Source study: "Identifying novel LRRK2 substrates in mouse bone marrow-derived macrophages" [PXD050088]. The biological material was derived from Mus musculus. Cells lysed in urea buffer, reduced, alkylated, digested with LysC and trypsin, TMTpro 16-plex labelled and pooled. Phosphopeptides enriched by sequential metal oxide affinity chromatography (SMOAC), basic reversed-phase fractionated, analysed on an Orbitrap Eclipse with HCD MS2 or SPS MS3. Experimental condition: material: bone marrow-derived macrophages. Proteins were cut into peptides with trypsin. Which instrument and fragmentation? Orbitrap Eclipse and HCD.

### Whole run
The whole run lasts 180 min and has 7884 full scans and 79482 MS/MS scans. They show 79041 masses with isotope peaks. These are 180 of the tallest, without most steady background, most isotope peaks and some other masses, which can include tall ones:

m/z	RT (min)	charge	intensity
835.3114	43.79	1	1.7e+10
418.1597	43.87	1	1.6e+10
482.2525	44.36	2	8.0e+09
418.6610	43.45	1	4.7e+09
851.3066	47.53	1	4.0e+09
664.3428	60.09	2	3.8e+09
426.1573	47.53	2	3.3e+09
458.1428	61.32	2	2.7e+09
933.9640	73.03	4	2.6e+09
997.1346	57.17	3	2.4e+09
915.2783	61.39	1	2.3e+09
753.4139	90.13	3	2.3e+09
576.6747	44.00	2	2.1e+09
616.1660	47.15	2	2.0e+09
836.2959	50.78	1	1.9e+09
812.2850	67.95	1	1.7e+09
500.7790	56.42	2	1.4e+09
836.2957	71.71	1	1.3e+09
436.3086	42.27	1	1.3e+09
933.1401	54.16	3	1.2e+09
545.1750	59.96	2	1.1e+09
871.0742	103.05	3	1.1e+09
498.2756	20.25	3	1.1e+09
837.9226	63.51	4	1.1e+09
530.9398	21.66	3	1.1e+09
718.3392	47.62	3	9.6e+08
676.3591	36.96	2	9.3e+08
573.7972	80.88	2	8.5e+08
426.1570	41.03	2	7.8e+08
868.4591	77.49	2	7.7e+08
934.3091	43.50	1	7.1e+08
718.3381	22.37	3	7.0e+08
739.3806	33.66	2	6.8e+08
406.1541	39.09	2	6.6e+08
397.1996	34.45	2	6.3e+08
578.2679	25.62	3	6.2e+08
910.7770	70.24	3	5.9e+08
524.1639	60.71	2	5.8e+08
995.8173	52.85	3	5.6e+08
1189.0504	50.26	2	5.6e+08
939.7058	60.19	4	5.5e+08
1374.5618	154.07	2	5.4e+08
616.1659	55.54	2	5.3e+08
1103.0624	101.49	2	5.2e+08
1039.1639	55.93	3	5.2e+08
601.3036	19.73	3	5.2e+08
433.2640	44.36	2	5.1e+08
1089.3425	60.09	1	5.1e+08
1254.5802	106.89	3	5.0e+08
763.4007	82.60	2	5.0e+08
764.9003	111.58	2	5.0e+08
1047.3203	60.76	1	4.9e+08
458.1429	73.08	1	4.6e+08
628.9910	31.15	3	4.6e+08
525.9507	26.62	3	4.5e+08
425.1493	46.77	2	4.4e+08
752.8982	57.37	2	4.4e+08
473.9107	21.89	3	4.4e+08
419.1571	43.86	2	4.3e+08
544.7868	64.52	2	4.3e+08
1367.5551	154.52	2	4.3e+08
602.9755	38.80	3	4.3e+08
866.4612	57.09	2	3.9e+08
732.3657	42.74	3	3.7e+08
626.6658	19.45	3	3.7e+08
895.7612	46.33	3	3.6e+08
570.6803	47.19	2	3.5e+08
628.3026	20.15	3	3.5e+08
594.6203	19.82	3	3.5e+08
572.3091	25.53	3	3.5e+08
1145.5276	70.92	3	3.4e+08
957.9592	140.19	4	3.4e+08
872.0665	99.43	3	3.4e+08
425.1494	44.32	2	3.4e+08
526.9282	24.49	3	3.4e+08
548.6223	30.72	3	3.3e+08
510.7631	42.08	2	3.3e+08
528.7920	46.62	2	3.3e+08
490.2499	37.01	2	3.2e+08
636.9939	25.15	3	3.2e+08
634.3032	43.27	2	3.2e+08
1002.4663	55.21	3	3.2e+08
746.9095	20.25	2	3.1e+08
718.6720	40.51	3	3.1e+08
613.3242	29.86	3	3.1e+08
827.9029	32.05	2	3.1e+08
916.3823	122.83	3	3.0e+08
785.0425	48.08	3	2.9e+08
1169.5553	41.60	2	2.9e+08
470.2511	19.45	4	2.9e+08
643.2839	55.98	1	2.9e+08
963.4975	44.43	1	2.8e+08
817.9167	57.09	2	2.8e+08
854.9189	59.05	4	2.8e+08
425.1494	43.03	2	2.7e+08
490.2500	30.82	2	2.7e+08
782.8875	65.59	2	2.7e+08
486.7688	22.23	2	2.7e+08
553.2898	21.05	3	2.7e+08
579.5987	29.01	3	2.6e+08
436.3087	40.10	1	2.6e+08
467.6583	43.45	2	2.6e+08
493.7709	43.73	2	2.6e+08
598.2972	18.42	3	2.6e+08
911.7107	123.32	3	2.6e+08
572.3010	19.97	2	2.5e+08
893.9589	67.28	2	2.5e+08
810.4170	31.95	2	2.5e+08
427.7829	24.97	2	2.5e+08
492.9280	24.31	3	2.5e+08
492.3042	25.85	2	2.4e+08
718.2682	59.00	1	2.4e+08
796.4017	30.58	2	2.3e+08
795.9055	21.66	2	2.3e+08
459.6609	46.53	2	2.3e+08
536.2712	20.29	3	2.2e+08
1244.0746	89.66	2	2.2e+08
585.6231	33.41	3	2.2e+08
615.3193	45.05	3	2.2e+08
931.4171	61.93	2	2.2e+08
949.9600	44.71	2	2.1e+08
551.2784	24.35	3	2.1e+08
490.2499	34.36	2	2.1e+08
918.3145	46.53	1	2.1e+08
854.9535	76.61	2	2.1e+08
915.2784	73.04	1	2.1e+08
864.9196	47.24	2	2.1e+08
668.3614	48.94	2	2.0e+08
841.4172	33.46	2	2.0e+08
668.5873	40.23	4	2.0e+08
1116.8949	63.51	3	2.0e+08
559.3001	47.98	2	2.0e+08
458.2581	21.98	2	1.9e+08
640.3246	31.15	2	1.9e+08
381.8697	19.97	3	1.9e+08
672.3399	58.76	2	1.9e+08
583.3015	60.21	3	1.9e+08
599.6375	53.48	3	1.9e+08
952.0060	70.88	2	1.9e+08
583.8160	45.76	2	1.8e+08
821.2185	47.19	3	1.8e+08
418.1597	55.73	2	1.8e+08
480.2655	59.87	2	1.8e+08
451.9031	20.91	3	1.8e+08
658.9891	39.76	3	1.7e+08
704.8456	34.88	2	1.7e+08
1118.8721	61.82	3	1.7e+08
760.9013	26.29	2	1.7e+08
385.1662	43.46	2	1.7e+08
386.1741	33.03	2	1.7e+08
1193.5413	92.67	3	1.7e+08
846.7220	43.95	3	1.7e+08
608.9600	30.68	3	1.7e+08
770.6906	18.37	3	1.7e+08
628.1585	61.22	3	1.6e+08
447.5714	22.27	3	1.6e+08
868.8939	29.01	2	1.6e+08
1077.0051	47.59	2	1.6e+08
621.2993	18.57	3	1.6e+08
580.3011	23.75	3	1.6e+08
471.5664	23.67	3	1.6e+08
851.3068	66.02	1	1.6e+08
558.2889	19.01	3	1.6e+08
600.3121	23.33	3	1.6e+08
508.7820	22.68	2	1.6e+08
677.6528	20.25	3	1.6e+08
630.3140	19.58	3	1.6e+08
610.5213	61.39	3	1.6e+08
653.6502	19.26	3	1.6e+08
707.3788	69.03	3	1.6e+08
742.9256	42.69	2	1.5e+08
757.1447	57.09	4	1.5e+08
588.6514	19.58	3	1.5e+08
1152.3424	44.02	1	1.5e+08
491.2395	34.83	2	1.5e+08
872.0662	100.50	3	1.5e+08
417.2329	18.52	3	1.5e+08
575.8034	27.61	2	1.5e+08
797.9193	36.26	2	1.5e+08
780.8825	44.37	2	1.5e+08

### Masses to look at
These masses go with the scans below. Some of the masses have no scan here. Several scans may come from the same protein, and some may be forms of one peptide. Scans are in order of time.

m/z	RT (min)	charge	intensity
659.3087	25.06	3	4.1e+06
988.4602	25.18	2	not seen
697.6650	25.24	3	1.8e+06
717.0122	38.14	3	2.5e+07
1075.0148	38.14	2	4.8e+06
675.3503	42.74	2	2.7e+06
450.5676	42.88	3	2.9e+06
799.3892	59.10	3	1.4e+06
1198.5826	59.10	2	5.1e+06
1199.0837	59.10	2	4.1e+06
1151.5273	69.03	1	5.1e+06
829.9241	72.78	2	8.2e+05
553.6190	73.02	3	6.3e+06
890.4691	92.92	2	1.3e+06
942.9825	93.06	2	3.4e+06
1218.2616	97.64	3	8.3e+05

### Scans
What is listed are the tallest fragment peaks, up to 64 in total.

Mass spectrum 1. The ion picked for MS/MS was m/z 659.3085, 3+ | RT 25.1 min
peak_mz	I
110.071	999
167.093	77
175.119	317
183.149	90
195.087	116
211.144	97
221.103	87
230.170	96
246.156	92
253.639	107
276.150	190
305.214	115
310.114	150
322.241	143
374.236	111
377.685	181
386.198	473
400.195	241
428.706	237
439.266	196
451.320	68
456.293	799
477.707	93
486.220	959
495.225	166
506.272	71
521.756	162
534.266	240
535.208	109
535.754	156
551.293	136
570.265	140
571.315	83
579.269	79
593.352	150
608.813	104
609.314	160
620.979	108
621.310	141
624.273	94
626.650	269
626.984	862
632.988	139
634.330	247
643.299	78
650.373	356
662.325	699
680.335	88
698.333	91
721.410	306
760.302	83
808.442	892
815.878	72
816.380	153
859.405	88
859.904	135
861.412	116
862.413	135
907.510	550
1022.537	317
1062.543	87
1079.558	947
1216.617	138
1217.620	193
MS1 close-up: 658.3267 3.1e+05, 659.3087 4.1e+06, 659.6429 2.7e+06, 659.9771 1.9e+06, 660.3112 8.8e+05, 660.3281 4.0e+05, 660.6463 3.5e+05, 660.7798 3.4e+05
Fragment annotation:
m/z 175.119: y(1) +R
m/z 246.156: y(2) +A
m/z 456.293: y(4) +PL
m/z 593.352: y(5) +H
m/z 650.373: y(6) +G
m/z 721.410: y(7) +A
m/z 808.442: y(8) +S
m/z 907.510: y(9) +V
m/z 1022.537: y(10) +D
m/z 1079.558: y(11) +G
m/z 1216.617: y(12) +H
m/z 608.813: y(12)^2
m/z 760.302: b(3) +(+304.21)-S(+79.97)C(+57.02)Q
m/z 535.208: b(6)^2 +HGD
m/z 439.266: y(4)-NH3
m/z 534.266: b(2)-H3PO4
m/z 662.325: b(3)-H3PO4
m/z 400.195: b(4)-H3PO4^2
m/z 428.706: b(5)-H3PO4^2
m/z 486.220: b(6)-H3PO4^2
m/z 535.754: b(7)-H3PO4^2
m/z 579.269: b(8)-H3PO4^2
m/z 643.299: b(10)-H3PO4^2
m/z 626.650: p-H3PO4^3
m/z 167.093: internal HG-CO
m/z 183.149: internal PL-CO
m/z 195.087: internal HG
m/z 211.144: internal PL
m/z 310.114: internal HGD
m/z 110.071: imm(H)
m/z 305.214: intact tag
m/z 1217.620: y(12) iso1
What it could be:
1) (+304.21)-S(+79.97)C(+57.02)QHGDVSAGHPLAR, probability 99%
Protein: FYVE, RhoGEF and PH domain-containing protein 6 (Fgd6, Q69ZL1)

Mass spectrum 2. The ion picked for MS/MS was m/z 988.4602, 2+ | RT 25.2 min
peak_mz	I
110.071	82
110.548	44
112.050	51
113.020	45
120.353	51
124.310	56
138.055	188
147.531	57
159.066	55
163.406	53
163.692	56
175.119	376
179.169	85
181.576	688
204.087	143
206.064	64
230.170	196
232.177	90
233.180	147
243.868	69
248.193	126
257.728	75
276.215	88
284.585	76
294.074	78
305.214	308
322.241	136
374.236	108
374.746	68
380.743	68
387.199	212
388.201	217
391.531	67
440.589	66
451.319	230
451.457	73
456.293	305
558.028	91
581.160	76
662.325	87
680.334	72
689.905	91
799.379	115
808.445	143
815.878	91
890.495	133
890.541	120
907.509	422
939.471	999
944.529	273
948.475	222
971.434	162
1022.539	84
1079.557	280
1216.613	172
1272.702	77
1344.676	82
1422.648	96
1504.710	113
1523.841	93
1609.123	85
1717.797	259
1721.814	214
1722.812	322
Same neutral mass as scan 1, at another charge and at about the same time. Shared peaks include scan 1's y(1), y(4), y(8), y(9), y(10), y(11) and y(12).
Fragment annotation:
m/z 175.119: y(1) +R
m/z 456.293: y(4) +PLA
m/z 808.445: y(8)
m/z 907.509: y(9) +V
m/z 1022.539: y(10) +D
m/z 1079.557: y(11) +G
m/z 1216.613: y(12) +H
m/z 1344.676: y(13) +Q
m/z 1504.710: y(14) +C(+57.02)
m/z 662.325: b(3)-H3PO4
m/z 799.379: b(4)-H3PO4
m/z 971.434: b(6)-H3PO4
m/z 1422.648: b(11)-H3PO4
m/z 939.471: p-H3PO4^2
m/z 110.071: imm(H)
m/z 305.214: intact tag
What it could be:
1) (+304.21)-S(+79.97)C(+57.02)QHGDVSAGHPLAR, probability 99%
Protein: FYVE, RhoGEF and PH domain-containing protein 6 (Fgd6, Q69ZL1)

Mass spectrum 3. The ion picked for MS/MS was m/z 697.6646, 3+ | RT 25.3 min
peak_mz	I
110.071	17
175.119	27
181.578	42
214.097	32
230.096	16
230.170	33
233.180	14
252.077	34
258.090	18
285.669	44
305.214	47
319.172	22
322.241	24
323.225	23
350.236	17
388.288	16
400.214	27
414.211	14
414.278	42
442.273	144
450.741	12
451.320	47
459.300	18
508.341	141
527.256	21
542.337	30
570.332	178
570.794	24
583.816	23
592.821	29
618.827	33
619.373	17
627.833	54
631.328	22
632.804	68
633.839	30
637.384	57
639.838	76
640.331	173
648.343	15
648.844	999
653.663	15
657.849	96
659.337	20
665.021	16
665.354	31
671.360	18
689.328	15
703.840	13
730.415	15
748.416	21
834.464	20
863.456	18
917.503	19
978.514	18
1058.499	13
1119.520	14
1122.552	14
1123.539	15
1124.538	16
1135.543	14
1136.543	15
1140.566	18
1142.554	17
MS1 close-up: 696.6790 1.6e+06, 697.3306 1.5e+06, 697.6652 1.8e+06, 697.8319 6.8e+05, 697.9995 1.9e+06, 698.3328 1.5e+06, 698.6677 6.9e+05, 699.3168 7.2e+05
Fragment annotation:
m/z 451.320: y(1) +K(+304.21)
m/z 508.341: y(2) +G
m/z 637.384: y(3) +E
m/z 442.273: b(1) +(+304.21)-H
m/z 570.332: b(2) +Q
m/z 285.669: b(2)^2
m/z 414.211: b(4)^2 +PC(+57.02)
m/z 1058.499: b(7) +SSG
m/z 619.373: y(3)-H2O
m/z 748.416: y(4)-NH3
m/z 834.464: y(5)-H3PO4
m/z 414.278: a(1)
m/z 542.337: a(2)
m/z 110.071: imm(H)
m/z 305.214: intact tag
What it could be:
1) (+304.21)-HQPC(+57.02)SSGTS(+79.97)QEGK(+304.21), probability 70%
2) (+304.21)-HQPC(+57.02)SSGT(+79.97)SQEGK(+304.21), probability 20%
Too few site-determining ions to place the modification firmly.
Protein: FYVE, RhoGEF and PH domain-containing protein 6 (Fgd6, Q69ZL1)

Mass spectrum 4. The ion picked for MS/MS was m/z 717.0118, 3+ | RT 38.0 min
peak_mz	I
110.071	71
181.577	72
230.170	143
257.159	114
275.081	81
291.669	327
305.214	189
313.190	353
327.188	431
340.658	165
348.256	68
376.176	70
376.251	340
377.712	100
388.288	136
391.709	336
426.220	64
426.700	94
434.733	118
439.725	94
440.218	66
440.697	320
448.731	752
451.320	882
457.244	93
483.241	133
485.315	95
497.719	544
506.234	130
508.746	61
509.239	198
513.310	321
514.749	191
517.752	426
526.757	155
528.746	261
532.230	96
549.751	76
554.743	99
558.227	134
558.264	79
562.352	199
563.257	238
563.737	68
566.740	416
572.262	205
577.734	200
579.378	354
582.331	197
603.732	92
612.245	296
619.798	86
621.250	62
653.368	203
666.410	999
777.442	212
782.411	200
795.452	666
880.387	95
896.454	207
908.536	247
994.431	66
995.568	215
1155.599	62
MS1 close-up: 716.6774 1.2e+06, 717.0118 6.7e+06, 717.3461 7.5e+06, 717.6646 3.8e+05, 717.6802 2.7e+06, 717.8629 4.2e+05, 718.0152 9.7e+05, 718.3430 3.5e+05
Fragment annotation:
m/z 451.320: y(1) +K(+304.21)
m/z 579.378: y(2) +Q
m/z 666.410: y(3) +S
m/z 795.452: y(4) +E
m/z 908.536: y(5) +L
m/z 995.568: y(6) +S
m/z 1155.599: y(7) +C(+57.02)
m/z 376.251: b(1) +(+304.21)-A
m/z 513.310: b(2) +H
m/z 257.159: b(2)^2
m/z 340.658: b(3)^2 +S(+79.97)
m/z 376.176: b(4)^2 +A
m/z 880.387: b(5) +E
m/z 440.697: b(5)^2
m/z 994.431: b(6) +N
m/z 497.719: b(6)^2
m/z 577.734: b(7)^2 +C(+57.02)
m/z 621.250: b(8)^2 +S
m/z 562.352: y(2)-NH3
m/z 777.442: y(4)-H2O
m/z 582.331: b(3)-H3PO4
m/z 291.669: b(3)-H3PO4^2
m/z 653.368: b(4)-H3PO4
m/z 327.188: b(4)-H3PO4^2
m/z 782.411: b(5)-H3PO4
m/z 391.709: b(5)-H3PO4^2
m/z 896.454: b(6)-H3PO4
m/z 448.731: b(6)-H3PO4^2
m/z 528.746: b(7)-H3PO4^2
m/z 572.262: b(8)-H3PO4^2
m/z 612.245: b(8)-H2O^2
m/z 348.256: a(1)
m/z 485.315: a(2)
m/z 275.081: internal NC(+57.02)
m/z 110.071: imm(H)
m/z 305.214: intact tag
What it could be:
1) (+304.21)-AHS(+79.97)AENC(+57.02)SLESQK(+304.21), probability 99%
Protein: FYVE, RhoGEF and PH domain-containing protein 6 (Fgd6, Q69ZL1)

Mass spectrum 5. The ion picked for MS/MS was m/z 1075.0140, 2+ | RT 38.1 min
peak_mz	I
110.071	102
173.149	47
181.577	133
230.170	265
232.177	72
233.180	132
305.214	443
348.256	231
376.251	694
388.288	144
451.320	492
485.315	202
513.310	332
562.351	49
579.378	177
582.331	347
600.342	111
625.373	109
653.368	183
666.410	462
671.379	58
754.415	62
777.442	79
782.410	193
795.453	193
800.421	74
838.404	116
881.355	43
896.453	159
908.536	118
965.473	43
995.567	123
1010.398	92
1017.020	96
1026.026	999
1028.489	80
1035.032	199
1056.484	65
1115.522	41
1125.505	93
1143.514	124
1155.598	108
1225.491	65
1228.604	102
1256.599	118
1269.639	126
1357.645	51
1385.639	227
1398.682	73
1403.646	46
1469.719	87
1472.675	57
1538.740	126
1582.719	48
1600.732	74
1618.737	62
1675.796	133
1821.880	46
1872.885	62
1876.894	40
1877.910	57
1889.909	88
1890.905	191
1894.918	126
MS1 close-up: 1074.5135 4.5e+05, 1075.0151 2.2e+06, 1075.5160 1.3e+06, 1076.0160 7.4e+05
Same neutral mass as scan 4, in a different charge state and at about the same time. The peaks in common include that scan's b(2), y(1), y(2), y(3), y(4), y(5), y(6) and y(7).
Fragment annotation:
m/z 451.320: y(1) +K(+304.21)
m/z 579.378: y(2) +Q
m/z 666.410: y(3) +S
m/z 795.453: y(4) +E
m/z 908.536: y(5) +L
m/z 995.567: y(6) +S
m/z 1155.598: y(7) +C(+57.02)
m/z 1269.639: y(8) +N
m/z 1398.682: y(9) +E
m/z 1469.719: y(10) +A
m/z 376.251: b(1) +(+304.21)-A
m/z 513.310: b(2) +H
m/z 562.351: y(2)-NH3
m/z 777.442: y(4)-H2O
m/z 1538.740: y(11)-H3PO4
m/z 1675.796: y(12)-H3PO4
m/z 838.404: y(12)-H3PO4^2
m/z 582.331: b(3)-H3PO4
m/z 653.368: b(4)-H3PO4
m/z 782.410: b(5)-H3PO4
m/z 896.453: b(6)-H3PO4
m/z 1056.484: b(7)-H3PO4
m/z 1143.514: b(8)-H3PO4
m/z 1256.599: b(9)-H3PO4
m/z 1385.639: b(10)-H3PO4
m/z 1472.675: b(11)-H3PO4
m/z 1600.732: b(12)-H3PO4
m/z 348.256: a(1)
m/z 485.315: a(2)
m/z 1026.026: p-H3PO4^2
m/z 110.071: imm(H)
m/z 305.214: intact tag
What it could be:
1) (+304.21)-AHS(+79.97)AENC(+57.02)SLESQK(+304.21), probability 99%
Protein: FYVE, RhoGEF and PH domain-containing protein 6 (Fgd6, Q69ZL1)

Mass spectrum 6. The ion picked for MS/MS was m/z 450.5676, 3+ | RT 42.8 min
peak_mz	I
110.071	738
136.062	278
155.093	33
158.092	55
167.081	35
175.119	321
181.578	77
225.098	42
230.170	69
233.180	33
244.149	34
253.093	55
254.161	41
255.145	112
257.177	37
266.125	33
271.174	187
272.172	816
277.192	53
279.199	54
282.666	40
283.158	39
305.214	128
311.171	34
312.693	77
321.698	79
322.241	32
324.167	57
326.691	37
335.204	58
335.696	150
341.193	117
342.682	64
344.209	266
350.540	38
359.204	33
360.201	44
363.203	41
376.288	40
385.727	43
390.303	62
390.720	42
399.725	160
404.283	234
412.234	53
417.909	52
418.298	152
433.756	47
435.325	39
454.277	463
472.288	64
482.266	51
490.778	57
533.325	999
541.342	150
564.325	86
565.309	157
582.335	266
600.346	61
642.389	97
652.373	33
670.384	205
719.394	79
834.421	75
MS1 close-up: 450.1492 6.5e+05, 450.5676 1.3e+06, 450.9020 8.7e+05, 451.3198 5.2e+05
Fragment annotation:
m/z 175.119: y(1) +R
m/z 272.172: y(2) +P
m/z 418.298: b(1) +(+304.21)-L
m/z 533.325: b(2) +D
m/z 670.384: b(3) +H
m/z 335.696: b(3)^2
m/z 399.725: b(4)^2 +Q
m/z 158.092: y(1)-NH3
m/z 254.161: y(2)-H2O
m/z 255.145: y(2)-NH3
m/z 341.193: y(3)-H3PO4
m/z 454.277: y(4)-H3PO4
m/z 582.335: y(5)-H3PO4
m/z 719.394: y(6)-H3PO4
m/z 360.201: y(6)-H3PO4^2
m/z 834.421: y(7)-H3PO4
m/z 652.373: b(3)-H2O
m/z 326.691: b(3)-H2O^2
m/z 390.720: b(4)-H2O^2
m/z 490.778: b(6)-H3PO4^2
m/z 390.303: a(1)
m/z 642.389: a(3)
m/z 417.909: p-H3PO4^3
m/z 225.098: internal DH-CO
m/z 253.093: internal DH
m/z 266.125: internal HQ
m/z 110.071: imm(H)
m/z 305.214: intact tag
What it could be:
1) (+304.21)-LDHQLS(+79.97)PR, probability 99%
Protein: FYVE, RhoGEF and PH domain-containing protein 6 (Fgd6, Q69ZL1)

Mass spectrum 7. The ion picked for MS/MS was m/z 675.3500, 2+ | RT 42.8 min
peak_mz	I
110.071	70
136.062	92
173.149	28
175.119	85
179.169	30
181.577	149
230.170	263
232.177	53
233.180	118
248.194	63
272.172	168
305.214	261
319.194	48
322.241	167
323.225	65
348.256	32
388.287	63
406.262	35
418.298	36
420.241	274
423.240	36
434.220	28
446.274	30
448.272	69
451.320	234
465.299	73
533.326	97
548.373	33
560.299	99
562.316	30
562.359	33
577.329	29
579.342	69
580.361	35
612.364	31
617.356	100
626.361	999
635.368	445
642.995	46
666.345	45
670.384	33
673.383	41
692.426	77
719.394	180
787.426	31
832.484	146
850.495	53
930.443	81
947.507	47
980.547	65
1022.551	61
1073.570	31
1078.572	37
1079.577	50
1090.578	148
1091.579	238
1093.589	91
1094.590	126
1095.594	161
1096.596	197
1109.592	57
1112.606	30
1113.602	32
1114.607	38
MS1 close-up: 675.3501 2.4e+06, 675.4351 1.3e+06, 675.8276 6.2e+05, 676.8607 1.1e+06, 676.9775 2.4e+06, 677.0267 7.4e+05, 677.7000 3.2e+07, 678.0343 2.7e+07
Same neutral mass as scan 6, in a different charge state and at about the same time. The peaks in common include scan 6's b(1), b(2), b(3), y(1) and y(2).
Fragment annotation:
m/z 175.119: y(1) +R
m/z 272.172: y(2) +P
m/z 418.298: b(1) +(+304.21)-L
m/z 533.326: b(2) +D
m/z 670.384: b(3) +H
m/z 719.394: y(6)-H3PO4
m/z 980.547: b(6)-H3PO4
m/z 626.361: p-H3PO4^2
m/z 666.345: p-H2O^2
m/z 110.071: imm(H)
m/z 305.214: intact tag
What it could be:
1) (+304.21)-LDHQLS(+79.97)PR, probability 95%
Protein: FYVE, RhoGEF and PH domain-containing protein 6 (Fgd6, Q69ZL1)

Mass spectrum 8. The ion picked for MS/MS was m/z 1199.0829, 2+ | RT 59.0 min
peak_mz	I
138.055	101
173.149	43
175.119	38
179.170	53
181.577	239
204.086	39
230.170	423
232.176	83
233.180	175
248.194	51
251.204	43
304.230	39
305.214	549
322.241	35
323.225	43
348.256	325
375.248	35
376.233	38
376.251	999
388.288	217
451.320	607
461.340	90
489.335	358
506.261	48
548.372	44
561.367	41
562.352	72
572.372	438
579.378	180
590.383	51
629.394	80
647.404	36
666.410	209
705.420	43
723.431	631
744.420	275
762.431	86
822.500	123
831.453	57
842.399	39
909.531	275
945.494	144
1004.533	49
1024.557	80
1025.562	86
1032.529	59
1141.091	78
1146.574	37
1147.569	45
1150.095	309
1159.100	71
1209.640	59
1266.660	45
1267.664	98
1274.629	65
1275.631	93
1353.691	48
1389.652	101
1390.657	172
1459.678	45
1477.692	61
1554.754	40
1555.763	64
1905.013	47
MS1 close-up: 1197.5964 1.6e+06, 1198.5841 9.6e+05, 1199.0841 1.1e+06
Fragment annotation:
m/z 451.320: y(1) +K(+304.21)
m/z 579.378: y(2) +Q
m/z 666.410: y(3) +S
m/z 723.431: y(4) +G
m/z 822.500: y(5) +V
m/z 909.531: y(6) +S
m/z 1024.557: y(7) +D
m/z 1209.640: y(9) +GQ
m/z 1266.660: y(10) +G
m/z 1353.691: y(11) +S
m/z 376.251: b(1) +(+304.21)-A
m/z 489.335: b(2) +L
m/z 590.383: b(3) +T
m/z 647.404: b(4) +G
m/z 762.431: b(5) +D
m/z 561.367: y(2)-H2O
m/z 562.352: y(2)-NH3
m/z 705.420: y(4)-H2O
m/z 572.372: b(3)-H2O
m/z 629.394: b(4)-H2O
m/z 744.420: b(5)-H2O
m/z 831.453: b(6)-H3PO4
m/z 945.494: b(7)-H3PO4
m/z 1032.529: b(8)-H3PO4
m/z 1146.574: b(10)-H3PO4
m/z 1274.629: b(11)-H3PO4
m/z 1389.652: b(12)-H3PO4
m/z 348.256: a(1)
m/z 461.340: a(2)
m/z 305.214: intact tag
m/z 1025.562: y(7) iso1
m/z 1147.569: b(10)-H3PO4 iso1
m/z 1267.664: y(10) iso1
m/z 1275.631: b(11)-H3PO4 iso1
m/z 1390.657: b(12)-H3PO4 iso1
What it could be:
1) (+304.21)-ALTGDS(+79.97)NSGGQDSVGSQK(+304.21) as its M+1 isotope, probability 85%
2) (+304.21)-ALT(+79.97)GDSNSGGQDSVGSQK(+304.21) as its M+1 isotope, probability 15%
Too few site-determining ions to place the modification firmly.
Protein: FYVE, RhoGEF and PH domain-containing protein 6 (Fgd6, Q69ZL1)

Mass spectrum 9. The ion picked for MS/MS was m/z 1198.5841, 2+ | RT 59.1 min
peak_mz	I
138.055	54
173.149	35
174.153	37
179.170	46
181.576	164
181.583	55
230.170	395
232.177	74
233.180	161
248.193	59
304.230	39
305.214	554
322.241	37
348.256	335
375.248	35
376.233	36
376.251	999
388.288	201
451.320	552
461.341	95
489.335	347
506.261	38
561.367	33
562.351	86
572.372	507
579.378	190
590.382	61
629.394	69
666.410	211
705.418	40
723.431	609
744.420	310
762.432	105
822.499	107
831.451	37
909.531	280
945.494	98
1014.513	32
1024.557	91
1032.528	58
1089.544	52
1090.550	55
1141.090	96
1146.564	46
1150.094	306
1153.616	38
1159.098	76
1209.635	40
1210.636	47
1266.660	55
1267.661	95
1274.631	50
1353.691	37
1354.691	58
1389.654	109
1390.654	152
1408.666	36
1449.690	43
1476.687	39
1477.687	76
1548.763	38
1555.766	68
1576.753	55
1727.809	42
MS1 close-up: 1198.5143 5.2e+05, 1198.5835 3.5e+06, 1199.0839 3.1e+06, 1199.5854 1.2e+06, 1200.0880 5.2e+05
Fragment annotation:
m/z 451.320: y(1) +K(+304.21)
m/z 579.378: y(2) +Q
m/z 666.410: y(3) +S
m/z 723.431: y(4) +G
m/z 822.499: y(5) +V
m/z 909.531: y(6) +S
m/z 1024.557: y(7) +D
m/z 1209.635: y(9) +GQ
m/z 1266.660: y(10) +G
m/z 1353.691: y(11) +S
m/z 376.251: b(1) +(+304.21)-A
m/z 489.335: b(2) +L
m/z 590.382: b(3) +T
m/z 762.432: b(5) +GD
m/z 561.367: y(2)-H2O
m/z 562.351: y(2)-NH3
m/z 705.418: y(4)-H2O
m/z 572.372: b(3)-H2O
m/z 629.394: b(4)-H2O
m/z 744.420: b(5)-H2O
m/z 831.451: b(6)-H3PO4
m/z 945.494: b(7)-H3PO4
m/z 1032.528: b(8)-H3PO4
m/z 1089.544: b(9)-H3PO4
m/z 1146.564: b(10)-H3PO4
m/z 1274.631: b(11)-H3PO4
m/z 1389.654: b(12)-H3PO4
m/z 1476.687: b(13)-H3PO4
m/z 348.256: a(1)
m/z 461.341: a(2)
m/z 305.214: intact tag
m/z 1090.550: b(9)-H3PO4 iso1
m/z 1210.636: y(9) iso1
m/z 1354.691: y(11) iso1
m/z 1390.654: b(12)-H3PO4 iso1
What it could be:
1) (+304.21)-ALTGDS(+79.97)NSGGQDSVGSQK(+304.21), probability 90%
2) (+304.21)-ALT(+79.97)GDSNSGGQDSVGSQK(+304.21), probability 10%
Too few site-determining ions to place the modification firmly.
Protein: FYVE, RhoGEF and PH domain-containing protein 6 (Fgd6, Q69ZL1)

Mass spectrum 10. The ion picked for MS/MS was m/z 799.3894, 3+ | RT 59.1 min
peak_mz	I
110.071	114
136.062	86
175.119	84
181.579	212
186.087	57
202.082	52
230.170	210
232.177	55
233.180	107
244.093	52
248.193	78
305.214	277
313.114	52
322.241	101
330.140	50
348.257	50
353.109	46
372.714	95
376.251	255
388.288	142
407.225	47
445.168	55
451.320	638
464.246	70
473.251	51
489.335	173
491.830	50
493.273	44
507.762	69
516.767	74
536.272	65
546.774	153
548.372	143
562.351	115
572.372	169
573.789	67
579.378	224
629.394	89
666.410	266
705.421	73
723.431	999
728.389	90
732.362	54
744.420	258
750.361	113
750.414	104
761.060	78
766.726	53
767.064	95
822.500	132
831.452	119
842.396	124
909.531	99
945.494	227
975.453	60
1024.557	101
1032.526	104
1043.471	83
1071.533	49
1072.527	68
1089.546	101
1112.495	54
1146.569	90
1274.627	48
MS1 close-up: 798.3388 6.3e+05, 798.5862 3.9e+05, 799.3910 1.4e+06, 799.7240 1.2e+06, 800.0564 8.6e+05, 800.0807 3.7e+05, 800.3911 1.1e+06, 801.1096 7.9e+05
The same neutral mass as scan 9, at another charge and at about the same time. A modification may sit on another residue here, which would move the fragments between the two sites. Shared peaks include scan 9's b(2), y(1), y(2), y(3), y(4), y(5), y(6) and y(7).
Fragment annotation:
m/z 451.320: y(1) +K(+304.21)
m/z 579.378: y(2) +Q
m/z 666.410: y(3) +S
m/z 723.431: y(4) +G
m/z 822.500: y(5) +V
m/z 909.531: y(6) +S
m/z 1024.557: y(7) +D
m/z 376.251: b(1) +(+304.21)-A
m/z 489.335: b(2) +L
m/z 842.396: b(5) +T(+79.97)GD
m/z 1043.471: b(7) +SN
m/z 562.351: y(2)-NH3
m/z 705.421: y(4)-H2O
m/z 572.372: b(3)-H3PO4
m/z 629.394: b(4)-H3PO4
m/z 744.420: b(5)-H3PO4
m/z 831.452: b(6)-H3PO4
m/z 945.494: b(7)-H3PO4
m/z 1032.526: b(8)-H3PO4
m/z 1112.495: b(8)-H2O
m/z 1089.546: b(9)-H3PO4
m/z 1146.569: b(10)-H3PO4
m/z 1274.627: b(11)-H3PO4
m/z 348.257: a(1)
m/z 766.726: p-H3PO4^3
m/z 186.087: internal GQ
m/z 202.082: internal SN
m/z 244.093: internal QD
m/z 330.140: internal SGGQ
m/z 305.214: intact tag
m/z 767.064: p-H3PO4^3 iso1
What it could be:
1) (+304.21)-ALT(+79.97)GDSNSGGQDSVGSQK(+304.21), probability 99%
Protein: FYVE, RhoGEF and PH domain-containing protein 6 (Fgd6, Q69ZL1)

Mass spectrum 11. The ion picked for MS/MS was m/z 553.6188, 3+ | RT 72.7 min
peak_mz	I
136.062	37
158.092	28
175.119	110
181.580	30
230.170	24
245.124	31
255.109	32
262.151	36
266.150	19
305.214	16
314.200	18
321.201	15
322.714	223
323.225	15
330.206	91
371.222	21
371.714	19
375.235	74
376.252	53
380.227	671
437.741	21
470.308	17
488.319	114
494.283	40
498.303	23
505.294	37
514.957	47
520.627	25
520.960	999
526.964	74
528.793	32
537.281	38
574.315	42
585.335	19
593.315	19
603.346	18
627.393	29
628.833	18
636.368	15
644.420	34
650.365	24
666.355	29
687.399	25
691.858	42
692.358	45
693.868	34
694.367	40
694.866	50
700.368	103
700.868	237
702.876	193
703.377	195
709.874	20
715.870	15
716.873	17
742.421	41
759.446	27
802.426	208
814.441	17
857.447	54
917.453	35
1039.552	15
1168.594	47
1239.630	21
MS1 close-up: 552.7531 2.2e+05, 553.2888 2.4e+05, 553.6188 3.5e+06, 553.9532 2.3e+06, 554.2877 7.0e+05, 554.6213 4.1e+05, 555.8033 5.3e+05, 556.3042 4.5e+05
Fragment annotation:
m/z 175.119: y(1) +R
m/z 262.151: y(2) +S
m/z 375.235: y(3) +L
m/z 488.319: y(4) +I
m/z 644.420: y(5) +R
m/z 322.714: y(5)^2
m/z 759.446: y(6) +D
m/z 380.227: y(6)^2
m/z 437.741: y(7)^2 +D
m/z 494.283: y(8)^2 +L
m/z 376.252: b(1) +(+304.21)-A
m/z 505.294: b(2) +E
m/z 158.092: y(1)-NH3
m/z 245.124: y(2)-NH3
m/z 470.308: y(4)-H2O
m/z 627.393: y(5)-NH3
m/z 314.200: y(5)-NH3^2
m/z 742.421: y(6)-NH3
m/z 371.222: y(6)-H2O^2
m/z 371.714: y(6)-NH3^2
m/z 857.447: y(7)-NH3
m/z 528.793: y(9)-H3PO4^2
m/z 593.315: y(10)-H3PO4^2
m/z 574.315: b(3)-H3PO4
m/z 687.399: b(4)-H3PO4
m/z 802.426: b(5)-H3PO4
m/z 917.453: b(6)-H3PO4
m/z 537.281: b(7)-H3PO4^2
m/z 650.365: b(9)-H3PO4^2
m/z 520.960: p-H3PO4^3
m/z 498.303: internal DRIL
m/z 305.214: intact tag
What it could be:
1) (+304.21)-AES(+79.97)LDDRILSR, probability 99%
Protein: FYVE, RhoGEF and PH domain-containing protein 6 (Fgd6, Q69ZL1)

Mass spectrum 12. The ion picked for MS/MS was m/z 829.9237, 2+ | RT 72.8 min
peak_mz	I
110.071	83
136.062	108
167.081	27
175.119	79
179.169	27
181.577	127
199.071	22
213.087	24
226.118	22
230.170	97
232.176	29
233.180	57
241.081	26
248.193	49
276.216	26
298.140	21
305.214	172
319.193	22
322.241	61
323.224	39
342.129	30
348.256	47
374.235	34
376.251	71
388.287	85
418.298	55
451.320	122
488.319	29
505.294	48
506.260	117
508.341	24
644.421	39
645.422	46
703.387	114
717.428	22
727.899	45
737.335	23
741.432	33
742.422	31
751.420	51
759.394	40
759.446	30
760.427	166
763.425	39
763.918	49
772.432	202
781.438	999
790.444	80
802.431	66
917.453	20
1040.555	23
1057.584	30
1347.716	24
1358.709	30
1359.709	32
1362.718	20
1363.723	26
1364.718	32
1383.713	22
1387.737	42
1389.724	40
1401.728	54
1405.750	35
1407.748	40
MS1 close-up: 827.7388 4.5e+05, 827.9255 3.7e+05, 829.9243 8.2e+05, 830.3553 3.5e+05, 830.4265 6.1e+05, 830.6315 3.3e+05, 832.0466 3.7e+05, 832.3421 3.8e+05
The same neutral mass as scan 11, in a different charge state and at about the same time. Shared peaks include that scan's b(1), b(2), y(1), y(4), y(5) and y(6).
Fragment annotation:
m/z 175.119: y(1) +R
m/z 488.319: y(4) +ILS
m/z 644.421: y(5) +R
m/z 759.446: y(6) +D
m/z 376.251: b(1) +(+304.21)-A
m/z 505.294: b(2) +E
m/z 741.432: y(6)-H2O
m/z 742.422: y(6)-NH3
m/z 802.431: b(5)-H3PO4
m/z 917.453: b(6)-H3PO4
m/z 348.256: a(1)
m/z 305.214: intact tag
What it could be:
1) (+304.21)-AES(+79.97)LDDRILSR, probability 90%
Protein: FYVE, RhoGEF and PH domain-containing protein 6 (Fgd6, Q69ZL1)

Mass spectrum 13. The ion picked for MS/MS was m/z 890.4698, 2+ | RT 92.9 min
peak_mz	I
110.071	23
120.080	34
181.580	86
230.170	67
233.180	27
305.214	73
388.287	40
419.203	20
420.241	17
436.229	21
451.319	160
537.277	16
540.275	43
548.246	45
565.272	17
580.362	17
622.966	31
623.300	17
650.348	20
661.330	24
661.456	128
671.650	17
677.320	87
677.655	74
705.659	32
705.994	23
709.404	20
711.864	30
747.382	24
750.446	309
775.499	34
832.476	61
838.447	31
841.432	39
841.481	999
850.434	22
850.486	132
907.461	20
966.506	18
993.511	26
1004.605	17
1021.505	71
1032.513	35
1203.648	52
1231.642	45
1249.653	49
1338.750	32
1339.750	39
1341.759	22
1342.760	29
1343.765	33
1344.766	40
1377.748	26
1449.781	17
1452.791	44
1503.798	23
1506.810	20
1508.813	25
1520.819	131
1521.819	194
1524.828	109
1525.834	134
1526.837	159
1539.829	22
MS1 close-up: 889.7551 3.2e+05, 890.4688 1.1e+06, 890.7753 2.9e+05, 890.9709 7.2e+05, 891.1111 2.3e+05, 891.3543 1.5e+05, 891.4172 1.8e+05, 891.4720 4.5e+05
Fragment annotation:
m/z 451.319: y(1) +K(+304.21)
m/z 661.456: y(3) +PL
m/z 775.499: y(4) +N
m/z 1004.605: y(6) +TQ
m/z 750.446: y(10)^2
m/z 436.229: b(4)-H3PO4
m/z 565.272: b(5)-H3PO4
m/z 907.461: b(8)-H3PO4
m/z 1021.505: b(9)-H3PO4
m/z 1231.642: b(11)-H3PO4
m/z 841.481: p-H3PO4^2
m/z 305.214: intact tag
What it could be:
1) (+42.01)-AS(+79.97)PRELTQNPLK(+304.21), probability 99%
Protein: 6-phosphofructo-2-kinase/fructose-2,6-bisphosphatase 4 (Pfkfb4, Q6DTY7)

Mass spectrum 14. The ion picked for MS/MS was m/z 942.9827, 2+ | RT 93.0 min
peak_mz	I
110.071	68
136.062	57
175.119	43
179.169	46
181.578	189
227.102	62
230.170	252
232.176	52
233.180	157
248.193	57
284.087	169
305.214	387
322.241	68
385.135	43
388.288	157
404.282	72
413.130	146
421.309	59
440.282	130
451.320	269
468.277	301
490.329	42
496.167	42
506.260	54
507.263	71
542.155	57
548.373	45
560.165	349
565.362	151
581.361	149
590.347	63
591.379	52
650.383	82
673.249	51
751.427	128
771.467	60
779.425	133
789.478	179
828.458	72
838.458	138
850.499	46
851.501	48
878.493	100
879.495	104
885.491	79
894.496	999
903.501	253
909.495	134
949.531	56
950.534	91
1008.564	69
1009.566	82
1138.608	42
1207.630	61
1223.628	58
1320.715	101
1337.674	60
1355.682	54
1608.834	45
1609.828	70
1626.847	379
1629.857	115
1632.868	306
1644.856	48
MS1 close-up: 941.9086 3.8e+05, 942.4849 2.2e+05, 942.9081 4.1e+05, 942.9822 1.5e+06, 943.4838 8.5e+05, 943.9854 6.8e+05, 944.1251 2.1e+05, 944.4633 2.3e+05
Fragment annotation:
m/z 451.320: y(1) +K(+304.21)
m/z 565.362: y(2) +N
m/z 751.427: y(4) +GE
m/z 838.458: y(5) +S
m/z 909.495: y(6) +A
m/z 1008.564: y(7) +V
m/z 468.277: b(1) +(+304.21)-Y
m/z 581.361: b(2) +L
m/z 650.383: b(3)-H3PO4
m/z 779.425: b(4)-H3PO4
m/z 878.493: b(5)-H3PO4
m/z 949.531: b(6)-H3PO4
m/z 440.282: a(1)
m/z 305.214: intact tag
m/z 879.495: b(5)-H3PO4 iso1
m/z 1009.566: y(7) iso1
What it could be:
1) (+304.21)-YLS(+79.97)EVASGENK(+304.21), probability 99%
Protein: 14-3-3 protein beta/alpha (Ywhab, Q9CQV8)

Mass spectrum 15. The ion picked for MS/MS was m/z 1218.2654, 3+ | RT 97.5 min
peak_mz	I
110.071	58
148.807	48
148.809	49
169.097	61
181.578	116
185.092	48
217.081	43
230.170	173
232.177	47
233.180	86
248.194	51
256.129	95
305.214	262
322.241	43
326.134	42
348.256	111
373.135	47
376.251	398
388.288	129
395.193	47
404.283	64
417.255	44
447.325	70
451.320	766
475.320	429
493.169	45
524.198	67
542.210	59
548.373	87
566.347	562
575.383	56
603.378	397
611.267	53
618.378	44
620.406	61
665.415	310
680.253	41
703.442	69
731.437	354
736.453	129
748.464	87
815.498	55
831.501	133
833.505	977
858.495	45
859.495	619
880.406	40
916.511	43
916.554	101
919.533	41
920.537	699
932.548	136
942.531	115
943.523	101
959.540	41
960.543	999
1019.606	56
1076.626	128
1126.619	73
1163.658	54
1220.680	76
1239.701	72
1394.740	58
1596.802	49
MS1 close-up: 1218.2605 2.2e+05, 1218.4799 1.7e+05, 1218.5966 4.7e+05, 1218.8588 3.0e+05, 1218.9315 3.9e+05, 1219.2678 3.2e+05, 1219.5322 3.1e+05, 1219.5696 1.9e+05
Fragment annotation:
m/z 451.320: y(1) +K(+304.21)
m/z 566.347: y(2) +D
m/z 665.415: y(3) +V
m/z 736.453: y(4) +A
m/z 833.505: y(5) +P
m/z 417.255: y(5)^2
m/z 920.537: y(6) +S
m/z 1019.606: y(7) +V
m/z 1076.626: y(8) +G
m/z 1163.658: y(9) +S
m/z 1220.680: y(10) +G
m/z 1394.740: y(12) +SS
m/z 1596.802: y(14) +SD
m/z 376.251: b(1) +(+304.21)-A
m/z 475.320: b(2) +V
m/z 603.378: b(3) +Q
m/z 731.437: b(4) +Q
m/z 859.495: b(5) +Q
m/z 960.543: b(6) +T
m/z 815.498: y(5)-H2O
m/z 942.531: b(6)-H2O
m/z 943.523: b(6)-NH3
m/z 1126.619: b(8)-H3PO4
m/z 1239.701: b(9)-H3PO4
m/z 348.256: a(1)
m/z 447.325: a(2)
m/z 575.383: a(3)
m/z 703.442: a(4)
m/z 831.501: a(5)
m/z 932.548: a(6)
m/z 169.097: internal PA
m/z 185.092: internal SP
m/z 217.081: internal DT
m/z 256.129: internal SPA
m/z 493.169: internal PS(+79.97)LD
m/z 305.214: intact tag
What it could be:
1) (+304.21)-AVQQQTPS(+79.97)LDTDSSLTSDSSGSGVSPAVDK(+304.21), probability 60%
2) (+304.21)-AVQQQTPSLDTDS(+79.97)SLTSDSSGSGVSPAVDK(+304.21), probability 10%
3) (+304.21)-AVQQQTPSLDTDSS(+79.97)LTSDSSGSGVSPAVDK(+304.21), probability 10%
4) (+304.21)-AVQQQTPSLDT(+79.97)DSSLTSDSSGSGVSPAVDK(+304.21), probability 10%
Too few site-determining ions to place the modification firmly.
Protein: FYVE, RhoGEF and PH domain-containing protein 6 (Fgd6, Q69ZL1)

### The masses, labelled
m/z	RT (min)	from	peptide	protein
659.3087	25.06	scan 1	(+304.21)-S(+79.97)C(+57.02)QHGDVSAGHPLAR	Fgd6
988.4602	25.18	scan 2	(+304.21)-S(+79.97)C(+57.02)QHGDVSAGHPLAR	Fgd6
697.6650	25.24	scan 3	(+304.21)-HQPC(+57.02)SSGTS(+79.97)QEGK(+304.21) (site uncertain)	Fgd6
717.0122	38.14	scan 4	(+304.21)-AHS(+79.97)AENC(+57.02)SLESQK(+304.21)	Fgd6
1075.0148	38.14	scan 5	(+304.21)-AHS(+79.97)AENC(+57.02)SLESQK(+304.21)	Fgd6
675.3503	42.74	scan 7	(+304.21)-LDHQLS(+79.97)PR	Fgd6
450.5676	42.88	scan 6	(+304.21)-LDHQLS(+79.97)PR	Fgd6
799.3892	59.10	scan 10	(+304.21)-ALT(+79.97)GDSNSGGQDSVGSQK(+304.21)	Fgd6
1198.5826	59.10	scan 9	(+304.21)-ALTGDS(+79.97)NSGGQDSVGSQK(+304.21) (site uncertain)	Fgd6
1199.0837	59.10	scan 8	(+304.21)-ALTGDS(+79.97)NSGGQDSVGSQK(+304.21) as its M+1 isotope (site uncertain)	Fgd6
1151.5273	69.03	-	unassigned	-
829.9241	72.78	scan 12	(+304.21)-AES(+79.97)LDDRILSR	Fgd6
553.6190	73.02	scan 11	(+304.21)-AES(+79.97)LDDRILSR	Fgd6
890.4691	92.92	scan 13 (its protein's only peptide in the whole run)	(+42.01)-AS(+79.97)PRELTQNPLK(+304.21)	Pfkfb4 (rests on one peptide)
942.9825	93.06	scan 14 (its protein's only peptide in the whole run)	(+304.21)-YLS(+79.97)EVASGENK(+304.21)	Ywhab (rests on one peptide)
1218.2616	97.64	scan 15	(+304.21)-AVQQQTPS(+79.97)LDTDSSLTSDSSGSGVSPAVDK(+304.21) (site uncertain)	Fgd6

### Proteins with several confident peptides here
- Scans 1, 2, 3, 4, 5, 6, 7, 8, 9, 10, 11, 12 and 15: 7 peptides of FYVE, RhoGEF and PH domain-containing protein 6 (Fgd6, Q69ZL1). These scans cover residues 378-425, 629-643, 668-680, 695-705, 779-791 and 1252-1259 of its 1399 residues.